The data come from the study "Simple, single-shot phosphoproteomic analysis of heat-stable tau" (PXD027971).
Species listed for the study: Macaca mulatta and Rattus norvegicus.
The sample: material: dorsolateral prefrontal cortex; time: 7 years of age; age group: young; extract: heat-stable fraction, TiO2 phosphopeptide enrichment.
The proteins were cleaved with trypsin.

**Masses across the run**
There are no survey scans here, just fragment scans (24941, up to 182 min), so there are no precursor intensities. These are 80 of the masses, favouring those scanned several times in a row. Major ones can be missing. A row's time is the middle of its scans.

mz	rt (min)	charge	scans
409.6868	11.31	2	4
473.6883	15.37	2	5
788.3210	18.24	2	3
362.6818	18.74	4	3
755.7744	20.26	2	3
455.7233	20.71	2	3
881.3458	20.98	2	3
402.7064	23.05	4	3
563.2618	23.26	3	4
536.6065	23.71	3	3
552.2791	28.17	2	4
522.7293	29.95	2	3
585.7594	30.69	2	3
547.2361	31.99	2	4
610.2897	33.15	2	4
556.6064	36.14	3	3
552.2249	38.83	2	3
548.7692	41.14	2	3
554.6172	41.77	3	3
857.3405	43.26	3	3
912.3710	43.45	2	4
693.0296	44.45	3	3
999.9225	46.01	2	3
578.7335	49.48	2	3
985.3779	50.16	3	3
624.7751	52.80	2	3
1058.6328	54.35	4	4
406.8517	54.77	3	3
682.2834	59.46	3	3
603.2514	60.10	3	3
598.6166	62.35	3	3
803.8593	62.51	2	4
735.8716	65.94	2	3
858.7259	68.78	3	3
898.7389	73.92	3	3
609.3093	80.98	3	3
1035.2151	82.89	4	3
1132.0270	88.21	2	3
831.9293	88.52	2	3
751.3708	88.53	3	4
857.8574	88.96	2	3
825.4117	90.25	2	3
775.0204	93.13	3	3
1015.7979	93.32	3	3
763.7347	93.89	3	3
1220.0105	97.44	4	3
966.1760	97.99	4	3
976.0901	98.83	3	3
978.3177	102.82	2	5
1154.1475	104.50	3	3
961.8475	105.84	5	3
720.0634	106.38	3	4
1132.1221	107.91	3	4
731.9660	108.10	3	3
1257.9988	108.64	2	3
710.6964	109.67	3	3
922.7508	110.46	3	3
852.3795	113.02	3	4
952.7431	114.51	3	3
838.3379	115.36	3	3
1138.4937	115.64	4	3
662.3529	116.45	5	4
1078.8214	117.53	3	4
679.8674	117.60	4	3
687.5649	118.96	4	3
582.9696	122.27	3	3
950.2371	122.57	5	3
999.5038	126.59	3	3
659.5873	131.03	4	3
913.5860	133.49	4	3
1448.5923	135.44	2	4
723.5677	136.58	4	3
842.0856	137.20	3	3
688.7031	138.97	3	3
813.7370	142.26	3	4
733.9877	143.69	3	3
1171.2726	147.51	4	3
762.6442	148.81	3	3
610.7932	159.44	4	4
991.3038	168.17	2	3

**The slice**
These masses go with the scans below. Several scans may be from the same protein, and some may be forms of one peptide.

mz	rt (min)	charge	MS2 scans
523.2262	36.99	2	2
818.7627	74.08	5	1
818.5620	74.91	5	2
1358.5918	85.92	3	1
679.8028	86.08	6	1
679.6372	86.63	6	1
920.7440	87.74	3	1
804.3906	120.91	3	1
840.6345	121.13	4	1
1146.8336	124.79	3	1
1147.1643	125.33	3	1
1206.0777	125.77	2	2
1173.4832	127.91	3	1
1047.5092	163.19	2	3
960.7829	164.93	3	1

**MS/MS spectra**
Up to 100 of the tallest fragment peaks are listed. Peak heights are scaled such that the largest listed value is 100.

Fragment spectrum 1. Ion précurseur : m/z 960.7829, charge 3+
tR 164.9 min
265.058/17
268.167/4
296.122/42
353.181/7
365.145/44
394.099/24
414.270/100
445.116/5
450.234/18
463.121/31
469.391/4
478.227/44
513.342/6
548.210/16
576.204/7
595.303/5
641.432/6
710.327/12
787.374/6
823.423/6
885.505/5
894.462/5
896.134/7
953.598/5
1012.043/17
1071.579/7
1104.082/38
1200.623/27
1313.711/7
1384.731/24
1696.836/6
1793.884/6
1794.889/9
First choice: S[+79.9663]PES[+79.9663]LPSPALEDIAIEWEDKVPGLK
Reliability: 0.98
Ion assignments:
265.058: b2
268.167: PGL internal
296.122: b3-98
353.181: PSPA internal
394.099: b3
414.270: y4
463.121: b4-98
513.342: y5
576.204: b5-98
595.303: PSPALE internal
641.432: y6
885.505: y8
1012.043: y18(2+)
1071.579: y9
1104.082: y20(2+)
1200.623: y10
1313.711: y11
1384.731: y12

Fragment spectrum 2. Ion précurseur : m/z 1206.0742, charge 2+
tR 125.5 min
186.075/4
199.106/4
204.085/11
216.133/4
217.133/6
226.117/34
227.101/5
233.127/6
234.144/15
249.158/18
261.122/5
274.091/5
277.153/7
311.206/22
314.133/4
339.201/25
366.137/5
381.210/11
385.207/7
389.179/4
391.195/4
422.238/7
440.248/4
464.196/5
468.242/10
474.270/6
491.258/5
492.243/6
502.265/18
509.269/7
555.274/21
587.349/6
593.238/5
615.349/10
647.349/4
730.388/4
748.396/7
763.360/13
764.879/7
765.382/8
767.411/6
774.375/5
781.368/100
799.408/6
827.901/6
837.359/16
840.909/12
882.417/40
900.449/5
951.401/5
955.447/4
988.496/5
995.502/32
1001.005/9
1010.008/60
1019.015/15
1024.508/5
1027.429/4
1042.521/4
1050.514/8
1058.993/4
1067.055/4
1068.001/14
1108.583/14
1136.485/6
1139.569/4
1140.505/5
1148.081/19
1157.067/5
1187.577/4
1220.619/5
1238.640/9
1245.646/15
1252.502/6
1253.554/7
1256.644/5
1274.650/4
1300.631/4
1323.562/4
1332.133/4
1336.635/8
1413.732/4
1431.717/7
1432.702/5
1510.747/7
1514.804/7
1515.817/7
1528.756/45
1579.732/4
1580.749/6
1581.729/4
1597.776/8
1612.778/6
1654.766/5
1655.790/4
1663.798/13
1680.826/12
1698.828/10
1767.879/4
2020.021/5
First choice: YLPGAITS[+79.9663]PGEHILTPESSFSK
Reliability: 0.85
Ion assignments:
199.106: TP internal
216.133: y2-18
226.117: PGA internal
227.101: PE internal
234.144: y2
249.158: a2
277.153: b2
314.133: PES internal
339.201: LPGA internal
381.210: y3
440.248: PGAIT internal
468.242: y4
474.270: a5
502.265: b5
555.274: y5
587.349: a6
615.349: b6
647.349: PGEHIL internal
763.360: y7-18
764.879: y14(2+)
765.382: y14(2+) isotope
781.368: y7
882.417: y8
955.447: y17(2+)
995.502: y9
1019.015: y20-98(2+)
1058.993: y20-18(2+)
1068.001: y20(2+)
1108.583: y10
1245.646: y11
1431.717: y13
1510.747: y14-18
1528.756: y14
1597.776: y15-98
1612.778: b15-18
1698.828: y16-98

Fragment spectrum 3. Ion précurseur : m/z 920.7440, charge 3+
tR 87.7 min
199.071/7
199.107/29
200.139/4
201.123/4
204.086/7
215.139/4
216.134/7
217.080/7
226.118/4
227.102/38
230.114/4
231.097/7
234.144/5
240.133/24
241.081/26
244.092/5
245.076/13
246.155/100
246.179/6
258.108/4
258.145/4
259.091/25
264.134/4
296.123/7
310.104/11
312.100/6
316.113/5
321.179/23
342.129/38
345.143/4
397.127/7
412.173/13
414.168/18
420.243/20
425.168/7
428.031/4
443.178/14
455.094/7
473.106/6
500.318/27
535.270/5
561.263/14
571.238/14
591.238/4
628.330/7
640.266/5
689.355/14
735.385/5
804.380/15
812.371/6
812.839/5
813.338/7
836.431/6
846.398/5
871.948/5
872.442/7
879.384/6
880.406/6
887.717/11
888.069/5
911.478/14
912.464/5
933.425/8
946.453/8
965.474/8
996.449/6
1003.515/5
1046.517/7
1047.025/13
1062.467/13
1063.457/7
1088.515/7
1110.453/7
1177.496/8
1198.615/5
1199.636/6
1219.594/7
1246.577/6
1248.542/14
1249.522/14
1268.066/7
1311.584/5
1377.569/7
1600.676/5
First choice: PEDTQSLSLSEES[+79.9663]PSKETSLDVSSK
Reliability: 0.60
Runners-up: PEDTQSLSLSEESPS[+79.9663]KETSLDVSSK - 0.25; PEDTQSLSLS[+79.9663]EESPSKETSLDVSSK - 0.10
Ion assignments (first sequence):
199.107: a2
216.134: y2-18
227.102: b2
234.144: y2
321.179: y3
342.129: b3
420.243: y4
425.168: b4-18
443.178: b4
535.270: y5
571.238: b5
735.385: y7
836.431: y8
846.398: y16-98(2+)
946.453: y18-98(2+)
965.474: y9
1046.517: y20-98(2+)
1047.025: y20-98(2+) isotope

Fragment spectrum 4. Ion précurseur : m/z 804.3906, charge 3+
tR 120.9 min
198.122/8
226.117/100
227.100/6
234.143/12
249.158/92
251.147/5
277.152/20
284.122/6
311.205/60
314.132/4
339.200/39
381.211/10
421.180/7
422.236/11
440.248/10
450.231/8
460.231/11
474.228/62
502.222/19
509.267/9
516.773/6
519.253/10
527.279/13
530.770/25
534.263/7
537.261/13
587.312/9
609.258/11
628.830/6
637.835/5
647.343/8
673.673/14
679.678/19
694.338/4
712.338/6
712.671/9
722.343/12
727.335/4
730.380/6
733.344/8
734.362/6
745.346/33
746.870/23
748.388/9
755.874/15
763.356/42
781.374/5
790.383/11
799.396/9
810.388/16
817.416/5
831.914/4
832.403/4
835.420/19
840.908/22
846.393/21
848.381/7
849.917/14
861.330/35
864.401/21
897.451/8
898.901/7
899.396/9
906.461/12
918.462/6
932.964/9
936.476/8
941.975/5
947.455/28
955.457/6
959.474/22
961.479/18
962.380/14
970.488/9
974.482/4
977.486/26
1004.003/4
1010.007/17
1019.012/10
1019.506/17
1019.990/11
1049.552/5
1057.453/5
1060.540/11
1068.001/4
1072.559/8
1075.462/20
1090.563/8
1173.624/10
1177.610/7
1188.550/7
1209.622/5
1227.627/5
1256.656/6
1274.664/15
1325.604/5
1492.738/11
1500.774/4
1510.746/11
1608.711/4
Same neutral mass as scan 2, at another charge, but 5 min earlier. A modification may sit on another residue here, which would move the fragments between the two sites. Recurring here: scan 2's b2, y2, y3, y17(2+) and y20(2+).
First choice: YLPGAITSPGEHILTPESS[+79.9663]FSK
Reliability: 0.80
Runners-up: YLPGAITSPGEHILTPES[+79.9663]SFSK - 0.15
Ion assignments (first sequence):
226.117: PGA internal
234.143: y2
249.158: a2
277.152: b2
284.122: PGE internal
314.132: PES internal
339.200: LPGA internal
381.211: y3
421.180: PGEH internal
440.248: PGAIT internal
450.231: y4-98
527.279: PGAITS internal
534.263: PGEHI internal
537.261: y5-98
647.343: PGEHIL internal
712.338: y20(3+)
712.671: y20(3+) isotope
755.874: y14-98(2+)
763.356: y7-98
799.396: y15-98(2+)
848.381: y15(2+)
849.917: y16-98(2+)
861.330: y7
864.401: y8-98
898.901: y16(2+)
899.396: y16(2+) isotope
906.461: y17-98(2+)
941.975: y18-98(2+)
955.457: y17(2+)
962.380: y8
970.488: y19-98(2+)
977.486: y9-98
1019.012: y20-98(2+)
1019.506: y20-98(2+) isotope
1057.453: y9-18
1068.001: y20(2+)
1075.462: y9
1090.563: y10-98
1188.550: y10
1227.627: y11-98
1325.604: y11
1510.746: y14-98
1608.711: y14

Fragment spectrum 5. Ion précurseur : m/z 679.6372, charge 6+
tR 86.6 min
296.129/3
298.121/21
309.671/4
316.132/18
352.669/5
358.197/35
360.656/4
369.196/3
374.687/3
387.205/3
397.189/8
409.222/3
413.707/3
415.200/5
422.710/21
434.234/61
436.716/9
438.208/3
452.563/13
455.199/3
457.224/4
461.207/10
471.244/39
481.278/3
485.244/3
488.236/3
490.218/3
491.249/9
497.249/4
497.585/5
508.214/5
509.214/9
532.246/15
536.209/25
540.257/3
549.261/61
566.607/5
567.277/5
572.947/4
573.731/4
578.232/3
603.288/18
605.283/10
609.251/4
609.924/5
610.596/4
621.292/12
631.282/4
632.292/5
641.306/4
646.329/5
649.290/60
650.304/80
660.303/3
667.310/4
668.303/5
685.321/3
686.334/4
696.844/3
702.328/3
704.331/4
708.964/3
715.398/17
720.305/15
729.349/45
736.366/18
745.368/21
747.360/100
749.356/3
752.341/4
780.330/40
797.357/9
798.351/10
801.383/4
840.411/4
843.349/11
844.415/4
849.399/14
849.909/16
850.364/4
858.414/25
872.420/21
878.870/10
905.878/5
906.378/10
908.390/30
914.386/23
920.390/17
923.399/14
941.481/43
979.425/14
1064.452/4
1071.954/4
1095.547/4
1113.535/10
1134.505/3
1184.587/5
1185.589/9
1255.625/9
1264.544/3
First choice: EETGHLMQAEDTSHHAAPMSVPEPHAATVS[+79.9663]PPTDGTTR
Reliability: 0.65
Runners-up: EETGHLMQAEDTSHHAAPMSVPEPHAAT[+79.9663]VSPPTDGTTR - 0.25
Ion assignments (first sequence):
298.121: PMS-18 internal
316.132: PMS internal
409.222: TGHL internal
413.707: y8-18(2+)
415.200: PMSV internal
422.710: y8(2+)
434.234: y4
455.199: b8-17(2+)
457.224: y9-98(2+)
490.218: b9-18(2+)
532.246: y5-17
536.209: b5-18
549.261: y5
603.288: PEPHAA internal
605.283: y17(3+)
632.292: y6-18
649.290: b6-18
650.304: y6
667.310: b6
668.303: y13-18(2+)
696.844: y14-98(2+)
729.349: y7-18
745.368: y15-98(2+)
747.360: y7
780.330: b7-18
798.351: b7
843.349: b15-18(2+)
844.415: y8
850.364: y16-17(2+)
858.414: y17-98(2+)
878.870: b16-18(2+)
908.390: b8-18
914.386: b17-18(2+)
923.399: b17(2+)
979.425: b9-18
1071.954: b20-18(2+)
1113.535: y11-98
1184.587: y12-98
1255.625: y13-98
1264.544: y12-18

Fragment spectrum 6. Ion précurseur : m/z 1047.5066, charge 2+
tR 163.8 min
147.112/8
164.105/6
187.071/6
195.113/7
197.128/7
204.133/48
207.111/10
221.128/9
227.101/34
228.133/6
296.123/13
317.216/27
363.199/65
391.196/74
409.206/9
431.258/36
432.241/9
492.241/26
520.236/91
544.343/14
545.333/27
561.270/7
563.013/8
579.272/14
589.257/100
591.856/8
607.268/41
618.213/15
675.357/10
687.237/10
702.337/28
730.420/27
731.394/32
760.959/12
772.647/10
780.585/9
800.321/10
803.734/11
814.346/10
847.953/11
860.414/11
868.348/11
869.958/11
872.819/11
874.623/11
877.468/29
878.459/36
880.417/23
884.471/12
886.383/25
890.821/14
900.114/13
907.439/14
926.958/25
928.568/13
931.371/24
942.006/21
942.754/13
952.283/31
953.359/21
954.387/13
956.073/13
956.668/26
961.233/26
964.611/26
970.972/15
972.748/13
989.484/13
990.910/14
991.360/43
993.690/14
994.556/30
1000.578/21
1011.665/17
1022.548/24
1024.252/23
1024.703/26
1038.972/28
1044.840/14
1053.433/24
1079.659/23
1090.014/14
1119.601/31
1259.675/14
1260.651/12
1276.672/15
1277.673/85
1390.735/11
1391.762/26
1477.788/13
First choice: [-17.0265]-QLS[+79.9663]PESLGTLQFGELNLGK
Reliability: 0.95
Ion assignments:
147.112: y1
197.128: a2
204.133: y2
207.111: b2-18
317.216: y3
391.196: b4-98
431.258: y4
520.236: b5-98
544.343: y5
607.268: b6-98
618.213: b5
687.237: b6-18
800.321: b7-18
877.468: y8
1276.672: y12

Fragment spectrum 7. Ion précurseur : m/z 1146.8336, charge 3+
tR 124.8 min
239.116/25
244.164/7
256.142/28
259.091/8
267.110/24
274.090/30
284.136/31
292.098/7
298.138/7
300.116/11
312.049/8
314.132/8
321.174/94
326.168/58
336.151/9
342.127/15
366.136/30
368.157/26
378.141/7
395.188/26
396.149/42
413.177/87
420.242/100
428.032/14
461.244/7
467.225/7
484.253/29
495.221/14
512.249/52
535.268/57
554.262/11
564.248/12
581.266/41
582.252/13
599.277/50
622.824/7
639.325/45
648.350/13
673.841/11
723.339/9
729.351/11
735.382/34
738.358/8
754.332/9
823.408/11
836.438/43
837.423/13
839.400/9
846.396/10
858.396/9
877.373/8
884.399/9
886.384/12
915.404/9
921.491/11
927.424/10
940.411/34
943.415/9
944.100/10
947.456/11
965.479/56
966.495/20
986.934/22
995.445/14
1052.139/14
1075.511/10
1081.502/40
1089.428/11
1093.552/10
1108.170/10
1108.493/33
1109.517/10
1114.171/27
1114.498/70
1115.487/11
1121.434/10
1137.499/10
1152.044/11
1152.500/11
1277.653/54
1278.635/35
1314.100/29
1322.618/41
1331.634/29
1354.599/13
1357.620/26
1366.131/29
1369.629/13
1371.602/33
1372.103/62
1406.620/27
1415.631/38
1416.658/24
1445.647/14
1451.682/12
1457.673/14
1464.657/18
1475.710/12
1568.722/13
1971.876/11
First choice: WPEVSPEDTQSLSLS[+79.9663]EES[+79.9663]PSKETSLDVSSK
Reliability: 0.35
Runners-up: WPEVSPEDTQS[+79.9663]LSLSEES[+79.9663]PSKETSLDVSSK - 0.30; WPEVSPEDTQSLS[+79.9663]LSEES[+79.9663]PSKETSLDVSSK - 0.15; WPEVSPEDT[+79.9663]QSLSLSEES[+79.9663]PSKETSLDVSSK - 0.15
Ion assignments (first sequence):
256.142: a2
259.091: EE internal
284.136: b2
314.132: SPE internal
321.174: y3
326.168: PEV internal
342.127: PED internal
413.177: b3
420.242: y4
484.253: a4
512.249: b4
535.268: y5
581.266: b5-18
599.277: b5
639.325: y12(2+)
648.350: y6
673.841: y13-98(2+)
735.382: y7
738.358: y14-98(2+)
836.438: y8
886.384: y16-98(2+)
940.411: b8
947.456: y9-18
965.479: y9
1093.552: y10
1114.171: precursor-98(3+)
1114.498: precursor-98(3+) isotope
1152.500: b10-17
1277.653: y12
1369.629: b12
1371.602: y25-98(2+)
1372.103: y25-98(2+) isotope
1464.657: y27-98(2+)
1475.710: y14-98
1971.876: y18-98

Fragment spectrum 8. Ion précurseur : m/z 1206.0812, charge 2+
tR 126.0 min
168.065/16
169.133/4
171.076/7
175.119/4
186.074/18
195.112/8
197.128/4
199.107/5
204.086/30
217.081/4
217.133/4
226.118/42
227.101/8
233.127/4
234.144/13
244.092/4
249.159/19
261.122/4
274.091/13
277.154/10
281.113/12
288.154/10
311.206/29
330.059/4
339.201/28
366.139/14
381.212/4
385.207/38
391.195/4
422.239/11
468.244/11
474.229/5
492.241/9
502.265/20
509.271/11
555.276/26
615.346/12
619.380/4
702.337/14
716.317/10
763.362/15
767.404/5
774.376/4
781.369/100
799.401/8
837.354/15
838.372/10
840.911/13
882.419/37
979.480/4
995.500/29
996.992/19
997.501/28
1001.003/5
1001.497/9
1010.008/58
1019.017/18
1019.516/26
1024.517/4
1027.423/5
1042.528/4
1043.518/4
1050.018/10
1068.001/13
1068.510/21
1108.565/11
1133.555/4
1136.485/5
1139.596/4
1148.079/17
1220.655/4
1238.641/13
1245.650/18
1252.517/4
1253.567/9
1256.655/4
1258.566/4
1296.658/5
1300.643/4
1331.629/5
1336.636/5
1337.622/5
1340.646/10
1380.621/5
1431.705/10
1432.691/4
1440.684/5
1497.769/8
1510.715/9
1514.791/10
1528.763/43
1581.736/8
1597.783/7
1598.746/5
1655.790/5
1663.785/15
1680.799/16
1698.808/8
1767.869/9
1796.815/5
Same precursor as scan 2. The peaks in common include that scan's y5, y7, y8, y9, y11, y13, y14 and y20(2+).
First choice: YLPGAITS[+79.9663]PGEHILTPESSFSK
Reliability: 0.95
Ion assignments:
226.118: PGA internal
234.144: y2
249.159: a2
277.154: b2
339.201: LPGA internal
381.212: y3
468.244: y4
502.265: b5
555.276: y5
615.346: b6
763.362: y7-18
781.369: y7
799.401: y15-98(2+)
882.419: y8
995.500: y9
1019.017: y20-98(2+)
1019.516: y20-98(2+) isotope
1068.001: y20(2+)
1068.510: y20(2+) isotope
1245.650: y11
1431.705: y13
1528.763: y14
1597.783: y15-98
1796.815: y16

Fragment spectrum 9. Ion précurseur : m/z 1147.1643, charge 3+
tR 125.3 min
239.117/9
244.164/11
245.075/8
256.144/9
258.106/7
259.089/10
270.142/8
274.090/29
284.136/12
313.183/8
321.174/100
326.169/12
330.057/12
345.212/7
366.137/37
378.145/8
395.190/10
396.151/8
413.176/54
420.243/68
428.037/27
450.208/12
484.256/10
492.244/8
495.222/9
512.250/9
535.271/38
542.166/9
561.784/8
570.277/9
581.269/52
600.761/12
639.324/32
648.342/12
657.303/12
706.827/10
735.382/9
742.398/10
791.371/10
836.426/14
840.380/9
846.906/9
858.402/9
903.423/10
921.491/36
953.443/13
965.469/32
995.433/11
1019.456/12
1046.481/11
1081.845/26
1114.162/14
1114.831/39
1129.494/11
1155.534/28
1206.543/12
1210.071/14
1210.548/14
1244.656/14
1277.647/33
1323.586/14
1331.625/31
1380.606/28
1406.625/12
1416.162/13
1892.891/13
First choice: WPEVS[+79.9663]PEDTQSLSLSEES[+79.9663]PSKETSLDVSSK isolated at M+1
Reliability: 0.45
Runners-up: WPEVS[+79.9663]PEDTQSLSLS[+79.9663]EESPSKETSLDVSSK isolated at M+1 - 0.20; WPEVS[+79.9663]PEDTQSLS[+79.9663]LSEESPSKETSLDVSSK isolated at M+1 - 0.15
Ion assignments (first sequence):
245.075: ED internal
256.144: a2
259.089: EE internal
284.136: b2
313.183: PSK internal
321.174: y3
326.169: PEV internal
413.176: b3
420.243: y4
512.250: b4
535.271: y5
581.269: b5-98
639.324: y12(2+)
648.342: y6
735.382: y7
836.426: y8
965.469: y9
995.433: y18(2+)
1114.162: precursor-98(3+)
1210.071: y22(2+)
1277.647: y12
1323.586: y24-17(2+)
1331.625: y25-98(2+)
1380.606: y25(2+)

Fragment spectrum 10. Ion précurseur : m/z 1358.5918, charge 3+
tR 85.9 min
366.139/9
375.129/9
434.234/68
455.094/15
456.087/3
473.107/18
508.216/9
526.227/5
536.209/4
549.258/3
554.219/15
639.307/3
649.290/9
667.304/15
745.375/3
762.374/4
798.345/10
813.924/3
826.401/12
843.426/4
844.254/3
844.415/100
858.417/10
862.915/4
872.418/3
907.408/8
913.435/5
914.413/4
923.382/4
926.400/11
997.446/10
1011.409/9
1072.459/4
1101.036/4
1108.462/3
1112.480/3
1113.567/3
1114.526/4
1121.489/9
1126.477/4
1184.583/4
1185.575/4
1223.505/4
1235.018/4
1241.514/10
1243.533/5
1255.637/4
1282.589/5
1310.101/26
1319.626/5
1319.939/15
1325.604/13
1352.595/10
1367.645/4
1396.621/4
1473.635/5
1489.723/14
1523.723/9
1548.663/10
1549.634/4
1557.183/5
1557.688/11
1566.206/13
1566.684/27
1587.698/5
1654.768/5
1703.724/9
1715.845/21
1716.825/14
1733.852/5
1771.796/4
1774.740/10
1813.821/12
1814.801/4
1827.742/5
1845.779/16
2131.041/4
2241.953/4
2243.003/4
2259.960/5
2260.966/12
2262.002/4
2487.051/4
First choice: EETGHLMQAEDTSHHAAPMSVPEPHAATVS[+79.9663]PPTDGTTR isolated at M+1
Reliability: 0.98
Ion assignments:
434.234: y4
526.227: a5
536.209: b5-18
549.258: y5
554.219: b5
639.307: a6
649.290: b6-18
667.304: b6
745.375: y15-98(2+)
798.345: b7
826.401: y8-18
844.415: y8
858.417: y17-98(2+)
907.408: y17(2+)
913.435: y9-98
923.382: b17(2+)
926.400: b8
997.446: b9
1011.409: y9
1072.459: b20-17(2+)
1101.036: y22-98(2+)
1108.462: b10-18
1113.567: y11-98
1114.526: y21(2+)
1121.489: b21-18(2+)
1126.477: b10
1184.583: y12-98
1223.505: b11-18
1235.018: b23-17(2+)
1241.514: b11
1243.533: b23(2+)
1255.637: y13-98
1282.589: y12
1325.604: precursor-98(3+)
1352.595: precursor-17(3+)
1367.645: y27-98(2+)
1473.635: y14-17
1489.723: y15-98
1548.663: b14-18
1549.634: b14-17
1566.206: b30-98(2+)
1587.698: y15
1654.768: y32-98(2+)
1703.724: b15
1715.845: y17-98
1774.740: b16
1813.821: y17
1827.742: b17-18
1845.779: b17
2241.953: b21-18
2259.960: b21
2260.966: b21 isotope

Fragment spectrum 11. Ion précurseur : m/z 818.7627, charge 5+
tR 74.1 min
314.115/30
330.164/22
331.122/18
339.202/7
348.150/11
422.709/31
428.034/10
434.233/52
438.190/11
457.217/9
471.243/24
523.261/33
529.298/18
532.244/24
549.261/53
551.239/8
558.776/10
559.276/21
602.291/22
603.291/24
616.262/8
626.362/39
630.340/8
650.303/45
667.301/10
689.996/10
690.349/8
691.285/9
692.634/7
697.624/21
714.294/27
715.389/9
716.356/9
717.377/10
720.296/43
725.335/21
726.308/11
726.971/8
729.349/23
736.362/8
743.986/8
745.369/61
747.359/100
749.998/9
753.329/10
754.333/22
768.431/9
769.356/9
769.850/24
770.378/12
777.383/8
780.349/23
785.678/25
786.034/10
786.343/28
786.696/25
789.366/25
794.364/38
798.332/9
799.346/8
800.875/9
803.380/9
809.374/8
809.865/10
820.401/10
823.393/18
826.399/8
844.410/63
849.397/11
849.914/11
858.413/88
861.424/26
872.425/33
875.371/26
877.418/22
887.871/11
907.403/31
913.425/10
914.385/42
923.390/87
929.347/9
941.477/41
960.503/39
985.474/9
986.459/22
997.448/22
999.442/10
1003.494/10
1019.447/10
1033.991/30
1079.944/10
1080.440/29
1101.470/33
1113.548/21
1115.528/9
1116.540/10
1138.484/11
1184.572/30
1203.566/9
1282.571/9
First choice: EETGHLMQAEDTSHHAAPM[+15.9949]SVPEPHAATVS[+79.9663]PPTDGTTR isolated at M+1
Reliability: 0.85
Ion assignments:
422.709: y8(2+)
434.233: y4
457.217: y9-98(2+)
532.244: PEPHA internal
549.261: y5
650.303: y6
667.301: b6
726.308: b20(3+)
729.349: y7-18
745.369: y15-98(2+)
747.359: y7
794.364: y15(2+)
798.332: b7
826.399: y8-18
844.410: y8
858.413: y17-98(2+)
887.871: b16(2+)
907.403: y17(2+)
913.425: y9-98
914.385: b17-18(2+)
923.390: b17(2+)
1079.944: b20-18(2+)
1080.440: b20-17(2+)
1113.548: y11-98
1138.484: b21(2+)
1184.572: y12-98
1282.571: y12

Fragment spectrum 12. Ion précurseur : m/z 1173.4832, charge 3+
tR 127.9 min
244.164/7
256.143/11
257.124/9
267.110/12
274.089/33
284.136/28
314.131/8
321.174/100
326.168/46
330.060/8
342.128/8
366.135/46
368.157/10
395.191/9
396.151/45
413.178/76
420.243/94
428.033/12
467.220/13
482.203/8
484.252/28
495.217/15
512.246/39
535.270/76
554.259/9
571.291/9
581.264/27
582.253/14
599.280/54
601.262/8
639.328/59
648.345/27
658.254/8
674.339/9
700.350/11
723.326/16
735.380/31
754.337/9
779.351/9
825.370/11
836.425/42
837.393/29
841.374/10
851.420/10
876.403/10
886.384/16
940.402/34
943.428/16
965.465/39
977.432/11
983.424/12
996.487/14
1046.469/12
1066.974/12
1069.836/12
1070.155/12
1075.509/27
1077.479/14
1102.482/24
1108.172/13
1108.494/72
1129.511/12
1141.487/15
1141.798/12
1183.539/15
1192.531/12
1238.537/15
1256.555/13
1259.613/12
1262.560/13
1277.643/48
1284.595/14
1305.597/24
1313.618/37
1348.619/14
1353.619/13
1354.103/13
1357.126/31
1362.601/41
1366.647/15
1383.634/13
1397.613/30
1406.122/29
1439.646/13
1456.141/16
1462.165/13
First choice: WPEVSPEDTQSLS[+79.9663]LS[+79.9663]EES[+79.9663]PSKETSLDVSSK
Reliability: 0.35
Runners-up: WPEVSPEDTQS[+79.9663]LSLS[+79.9663]EES[+79.9663]PSKETSLDVSSK - 0.30; WPEVSPEDT[+79.9663]QSLSLS[+79.9663]EES[+79.9663]PSKETSLDVSSK - 0.10; WPEVSPEDTQS[+79.9663]LS[+79.9663]LSEES[+79.9663]PSKETSLDVSSK - 0.05
Ion assignments (first sequence):
256.143: a2
284.136: b2
314.131: SPE internal
321.174: y3
326.168: PEV internal
342.128: PED internal
413.178: b3
420.243: y4
484.252: a4
512.246: b4
535.270: y5
581.264: b5-18
599.280: b5
639.328: y12(2+)
648.345: y6
735.380: y7
825.370: b7
836.425: y8
886.384: y16-98(2+)
940.402: b8
965.465: y9
1238.537: b11-18
1256.555: b11
1259.613: y12-18
1277.643: y12

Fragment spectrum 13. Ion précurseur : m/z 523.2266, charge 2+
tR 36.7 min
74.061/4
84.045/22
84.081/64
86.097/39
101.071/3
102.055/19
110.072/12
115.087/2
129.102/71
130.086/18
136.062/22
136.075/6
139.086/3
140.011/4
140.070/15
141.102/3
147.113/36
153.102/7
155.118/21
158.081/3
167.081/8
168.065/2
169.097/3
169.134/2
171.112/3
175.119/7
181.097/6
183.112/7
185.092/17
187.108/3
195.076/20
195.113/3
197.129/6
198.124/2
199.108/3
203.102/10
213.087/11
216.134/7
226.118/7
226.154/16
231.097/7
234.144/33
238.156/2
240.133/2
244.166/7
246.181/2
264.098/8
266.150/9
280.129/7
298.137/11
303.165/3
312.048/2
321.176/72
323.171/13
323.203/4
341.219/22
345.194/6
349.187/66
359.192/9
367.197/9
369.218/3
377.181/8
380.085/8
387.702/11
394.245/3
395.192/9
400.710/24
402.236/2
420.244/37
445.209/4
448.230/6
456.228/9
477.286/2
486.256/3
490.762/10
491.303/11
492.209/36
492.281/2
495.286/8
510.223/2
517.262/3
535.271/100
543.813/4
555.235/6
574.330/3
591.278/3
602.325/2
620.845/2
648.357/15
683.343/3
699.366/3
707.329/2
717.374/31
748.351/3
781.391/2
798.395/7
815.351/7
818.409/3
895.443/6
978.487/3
First choice: ETS[+79.9663]LDVSSK
Reliability: 0.99
Ion assignments:
74.061: imm. T
84.045: imm. E-18
84.081: imm. K-17
86.097: imm. L/I
102.055: a1
129.102: y1-18
130.086: y1-17
147.113: y1
203.102: a2
213.087: b2-18
216.134: y2-18
231.097: b2
234.144: y2
303.165: y3-18
321.176: y3
359.192: y7-98(2+)
380.085: b3-18
402.236: y4-18
420.244: y4
517.262: y5-18
535.271: y5
648.357: y6
717.374: y7-98
815.351: y7

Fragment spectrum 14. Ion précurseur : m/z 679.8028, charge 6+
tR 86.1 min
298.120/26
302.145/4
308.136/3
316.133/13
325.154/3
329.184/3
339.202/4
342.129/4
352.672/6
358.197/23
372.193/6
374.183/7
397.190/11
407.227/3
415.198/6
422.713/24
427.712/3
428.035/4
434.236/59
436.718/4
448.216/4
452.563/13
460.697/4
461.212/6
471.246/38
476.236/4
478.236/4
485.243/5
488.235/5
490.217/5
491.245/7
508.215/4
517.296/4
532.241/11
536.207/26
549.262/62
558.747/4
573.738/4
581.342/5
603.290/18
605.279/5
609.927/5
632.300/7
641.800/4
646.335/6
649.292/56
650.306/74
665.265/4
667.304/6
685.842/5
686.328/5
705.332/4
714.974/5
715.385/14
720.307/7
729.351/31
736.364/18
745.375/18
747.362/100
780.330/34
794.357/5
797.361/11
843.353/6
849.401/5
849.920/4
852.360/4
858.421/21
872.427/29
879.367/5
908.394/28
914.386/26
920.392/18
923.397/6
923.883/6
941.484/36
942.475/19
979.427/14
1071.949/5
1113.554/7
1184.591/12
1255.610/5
First choice: EETGHLMQAEDTSHHAAPMSVPEPHAAT[+79.9663]VSPPTDGTTR isolated at M+1
Reliability: 0.50
Runners-up: EETGHLMQAEDTSHHAAPMSVPEPHAATVS[+79.9663]PPTDGTTR isolated at M+1 - 0.40
Ion assignments (first sequence):
298.120: PMS-18 internal
316.133: PMS internal
325.154: b6-18(2+)
342.129: b3-18
374.183: y7(2+)
415.198: PMSV internal
422.713: y8(2+)
434.236: y4
461.212: PEPH internal
490.217: b9-18(2+)
532.241: y5-17
536.207: b5-18
549.262: y5
603.290: PEPHAA internal
605.279: y17(3+)
632.300: y6-18
649.292: b6-18
650.306: y6
667.304: b6
729.351: y7-18
745.375: y15-98(2+)
747.362: y7
780.330: b7-18
794.357: y15(2+)
843.353: b15-18(2+)
852.360: b15(2+)
858.421: y17-98(2+)
879.367: b16-17(2+)
908.394: b8-18
914.386: b17-18(2+)
923.397: b17(2+)
979.427: b9-18
1071.949: b20-18(2+)
1113.554: y11-98
1184.591: y12-98
1255.610: y13-98

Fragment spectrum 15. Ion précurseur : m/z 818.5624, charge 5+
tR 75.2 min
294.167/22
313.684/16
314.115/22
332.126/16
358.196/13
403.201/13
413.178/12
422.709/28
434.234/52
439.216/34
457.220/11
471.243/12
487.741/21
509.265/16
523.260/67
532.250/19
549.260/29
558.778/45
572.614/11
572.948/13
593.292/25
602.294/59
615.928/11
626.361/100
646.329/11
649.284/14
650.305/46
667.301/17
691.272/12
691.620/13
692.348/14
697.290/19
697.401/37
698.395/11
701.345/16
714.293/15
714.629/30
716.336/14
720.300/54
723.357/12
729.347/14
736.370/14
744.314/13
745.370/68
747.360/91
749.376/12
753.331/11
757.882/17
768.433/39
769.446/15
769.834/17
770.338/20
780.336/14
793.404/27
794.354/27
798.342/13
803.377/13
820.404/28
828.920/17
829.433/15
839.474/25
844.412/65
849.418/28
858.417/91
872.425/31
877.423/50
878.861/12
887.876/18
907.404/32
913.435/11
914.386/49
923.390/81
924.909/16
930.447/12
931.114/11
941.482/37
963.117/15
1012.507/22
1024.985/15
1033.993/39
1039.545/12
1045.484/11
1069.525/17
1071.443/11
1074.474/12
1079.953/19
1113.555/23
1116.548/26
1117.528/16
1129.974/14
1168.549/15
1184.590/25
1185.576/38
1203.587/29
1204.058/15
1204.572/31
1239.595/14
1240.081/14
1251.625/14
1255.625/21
First choice: EETGHLMQAEDTSHHAAPM[+15.9949]SVPEPHAATVS[+79.9663]PPTDGTTR
Reliability: 0.90
Ion assignments:
314.115: PM[+15.9949]S-18 internal
332.126: PM[+15.9949]S internal
422.709: y8(2+)
434.234: y4
457.220: y9-98(2+)
532.250: PEPHA internal
549.260: y5
615.928: b17(3+)
649.284: b6-18
650.305: y6
667.301: b6
697.290: b19(3+)
729.347: y7-18
745.370: y15-98(2+)
747.360: y7
780.336: b7-18
794.354: y15(2+)
798.342: b7
844.412: y8
858.417: y17-98(2+)
878.861: b16-18(2+)
887.876: b16(2+)
907.404: y17(2+)
913.435: y9-98
914.386: b17-18(2+)
923.390: b17(2+)
1012.507: y10-98
1024.985: y20-98(2+)
1079.953: b20-18(2+)
1113.555: y11-98
1129.974: b21-17(2+)
1184.590: y12-98
1255.625: y13-98

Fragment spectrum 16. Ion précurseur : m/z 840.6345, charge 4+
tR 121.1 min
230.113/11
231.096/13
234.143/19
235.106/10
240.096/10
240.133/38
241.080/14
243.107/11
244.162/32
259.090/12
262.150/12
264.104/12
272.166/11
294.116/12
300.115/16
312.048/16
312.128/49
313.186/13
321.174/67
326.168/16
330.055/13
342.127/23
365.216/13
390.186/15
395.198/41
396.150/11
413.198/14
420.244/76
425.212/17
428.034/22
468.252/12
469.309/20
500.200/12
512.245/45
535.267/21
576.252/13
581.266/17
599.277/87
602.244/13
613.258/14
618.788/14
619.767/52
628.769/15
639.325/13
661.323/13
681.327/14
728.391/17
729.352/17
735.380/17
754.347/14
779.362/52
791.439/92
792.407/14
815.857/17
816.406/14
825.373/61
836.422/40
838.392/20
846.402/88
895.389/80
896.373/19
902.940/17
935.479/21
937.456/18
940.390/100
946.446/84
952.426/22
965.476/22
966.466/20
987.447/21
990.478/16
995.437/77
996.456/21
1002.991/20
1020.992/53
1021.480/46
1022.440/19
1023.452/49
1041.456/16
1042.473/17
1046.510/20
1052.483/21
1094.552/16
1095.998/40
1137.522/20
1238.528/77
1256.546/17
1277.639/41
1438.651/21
First choice: WPEVSPEDTQSLSLSEES[+79.9663]PSKETSLDVSSK isolated at M+1
Reliability: 0.85
Runners-up: WPEVSPEDTQSLSLS[+79.9663]EESPSKETSLDVSSK isolated at M+1 - 0.10
Ion assignments (first sequence):
230.113: TQ internal
231.096: ET internal
234.143: y2
241.080: EE-18 internal
259.090: EE internal
313.186: PSK internal
321.174: y3
326.168: PEV internal
342.127: PED internal
413.198: PEVS internal
420.244: y4
512.245: b4
535.267: y5
581.266: b5-18
599.277: b5
639.325: y12(2+)
735.380: y7
825.373: b7
836.422: y8
846.402: y16-98(2+)
895.389: y16(2+)
902.940: y17-98(2+)
940.390: b8
946.446: y18-98(2+)
965.476: y9
995.437: y18(2+)
1002.991: y19-98(2+)
1023.452: b9-18
1041.456: b9
1046.510: y20-98(2+)
1238.528: b11-18
1256.546: b11
1277.639: y12
1438.651: b13-18

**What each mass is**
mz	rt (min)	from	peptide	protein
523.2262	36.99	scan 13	ETS[+79.9663]LDVSSK	Microtubule associated protein 1A (G7MX09)
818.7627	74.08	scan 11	EETGHLMQAEDTSHHAAPM[+15.9949]SVPEPHAATVS[+79.9663]PPTDGTTR isolated at M+1	Microtubule associated protein 1A (G7MX09)
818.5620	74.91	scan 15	EETGHLMQAEDTSHHAAPM[+15.9949]SVPEPHAATVS[+79.9663]PPTDGTTR	Microtubule associated protein 1A (G7MX09)
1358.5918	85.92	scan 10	EETGHLMQAEDTSHHAAPMSVPEPHAATVS[+79.9663]PPTDGTTR isolated at M+1	Microtubule associated protein 1A (G7MX09)
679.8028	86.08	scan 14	EETGHLMQAEDTSHHAAPMSVPEPHAAT[+79.9663]VSPPTDGTTR isolated at M+1 (site uncertain)	Microtubule associated protein 1A (G7MX09)
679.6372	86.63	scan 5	EETGHLMQAEDTSHHAAPMSVPEPHAATVS[+79.9663]PPTDGTTR (site uncertain)	Microtubule associated protein 1A (G7MX09)
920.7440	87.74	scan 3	PEDTQSLSLSEES[+79.9663]PSKETSLDVSSK (site uncertain)	Microtubule associated protein 1A (G7MX09)
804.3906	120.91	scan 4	YLPGAITSPGEHILTPESS[+79.9663]FSK (site uncertain)	Microtubule associated protein 1A (G7MX09)
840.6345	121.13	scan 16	WPEVSPEDTQSLSLSEES[+79.9663]PSKETSLDVSSK isolated at M+1 (site uncertain)	Microtubule associated protein 1A (G7MX09)
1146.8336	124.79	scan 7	WPEVSPEDTQSLSLS[+79.9663]EES[+79.9663]PSKETSLDVSSK (site uncertain)	Microtubule associated protein 1A (G7MX09)
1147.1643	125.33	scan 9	WPEVS[+79.9663]PEDTQSLSLSEES[+79.9663]PSKETSLDVSSK isolated at M+1 (only a guess)	Microtubule associated protein 1A (G7MX09), if the peptide is right
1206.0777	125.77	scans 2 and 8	YLPGAITS[+79.9663]PGEHILTPESSFSK	Microtubule associated protein 1A (G7MX09)
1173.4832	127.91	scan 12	WPEVSPEDTQSLS[+79.9663]LS[+79.9663]EES[+79.9663]PSKETSLDVSSK (site uncertain)	Microtubule associated protein 1A (G7MX09)
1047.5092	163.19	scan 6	[-17.0265]-QLS[+79.9663]PESLGTLQFGELNLGK	Microtubule associated protein 1A (G7MX09)
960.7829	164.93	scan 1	S[+79.9663]PES[+79.9663]LPSPALEDIAIEWEDKVPGLK	Microtubule associated protein 1A (G7MX09)

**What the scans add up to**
- Scans 1, 2, 3, 4, 5, 6, 7, 8, 10, 11, 12, 13, 14, 15 and 16: 7 peptides of Microtubule associated protein 1A (EGK_17426, G7MX09). These scans cover residues 1424-1510 and 1542-1588 of its 2992 residues. Scan 9 may belong here too.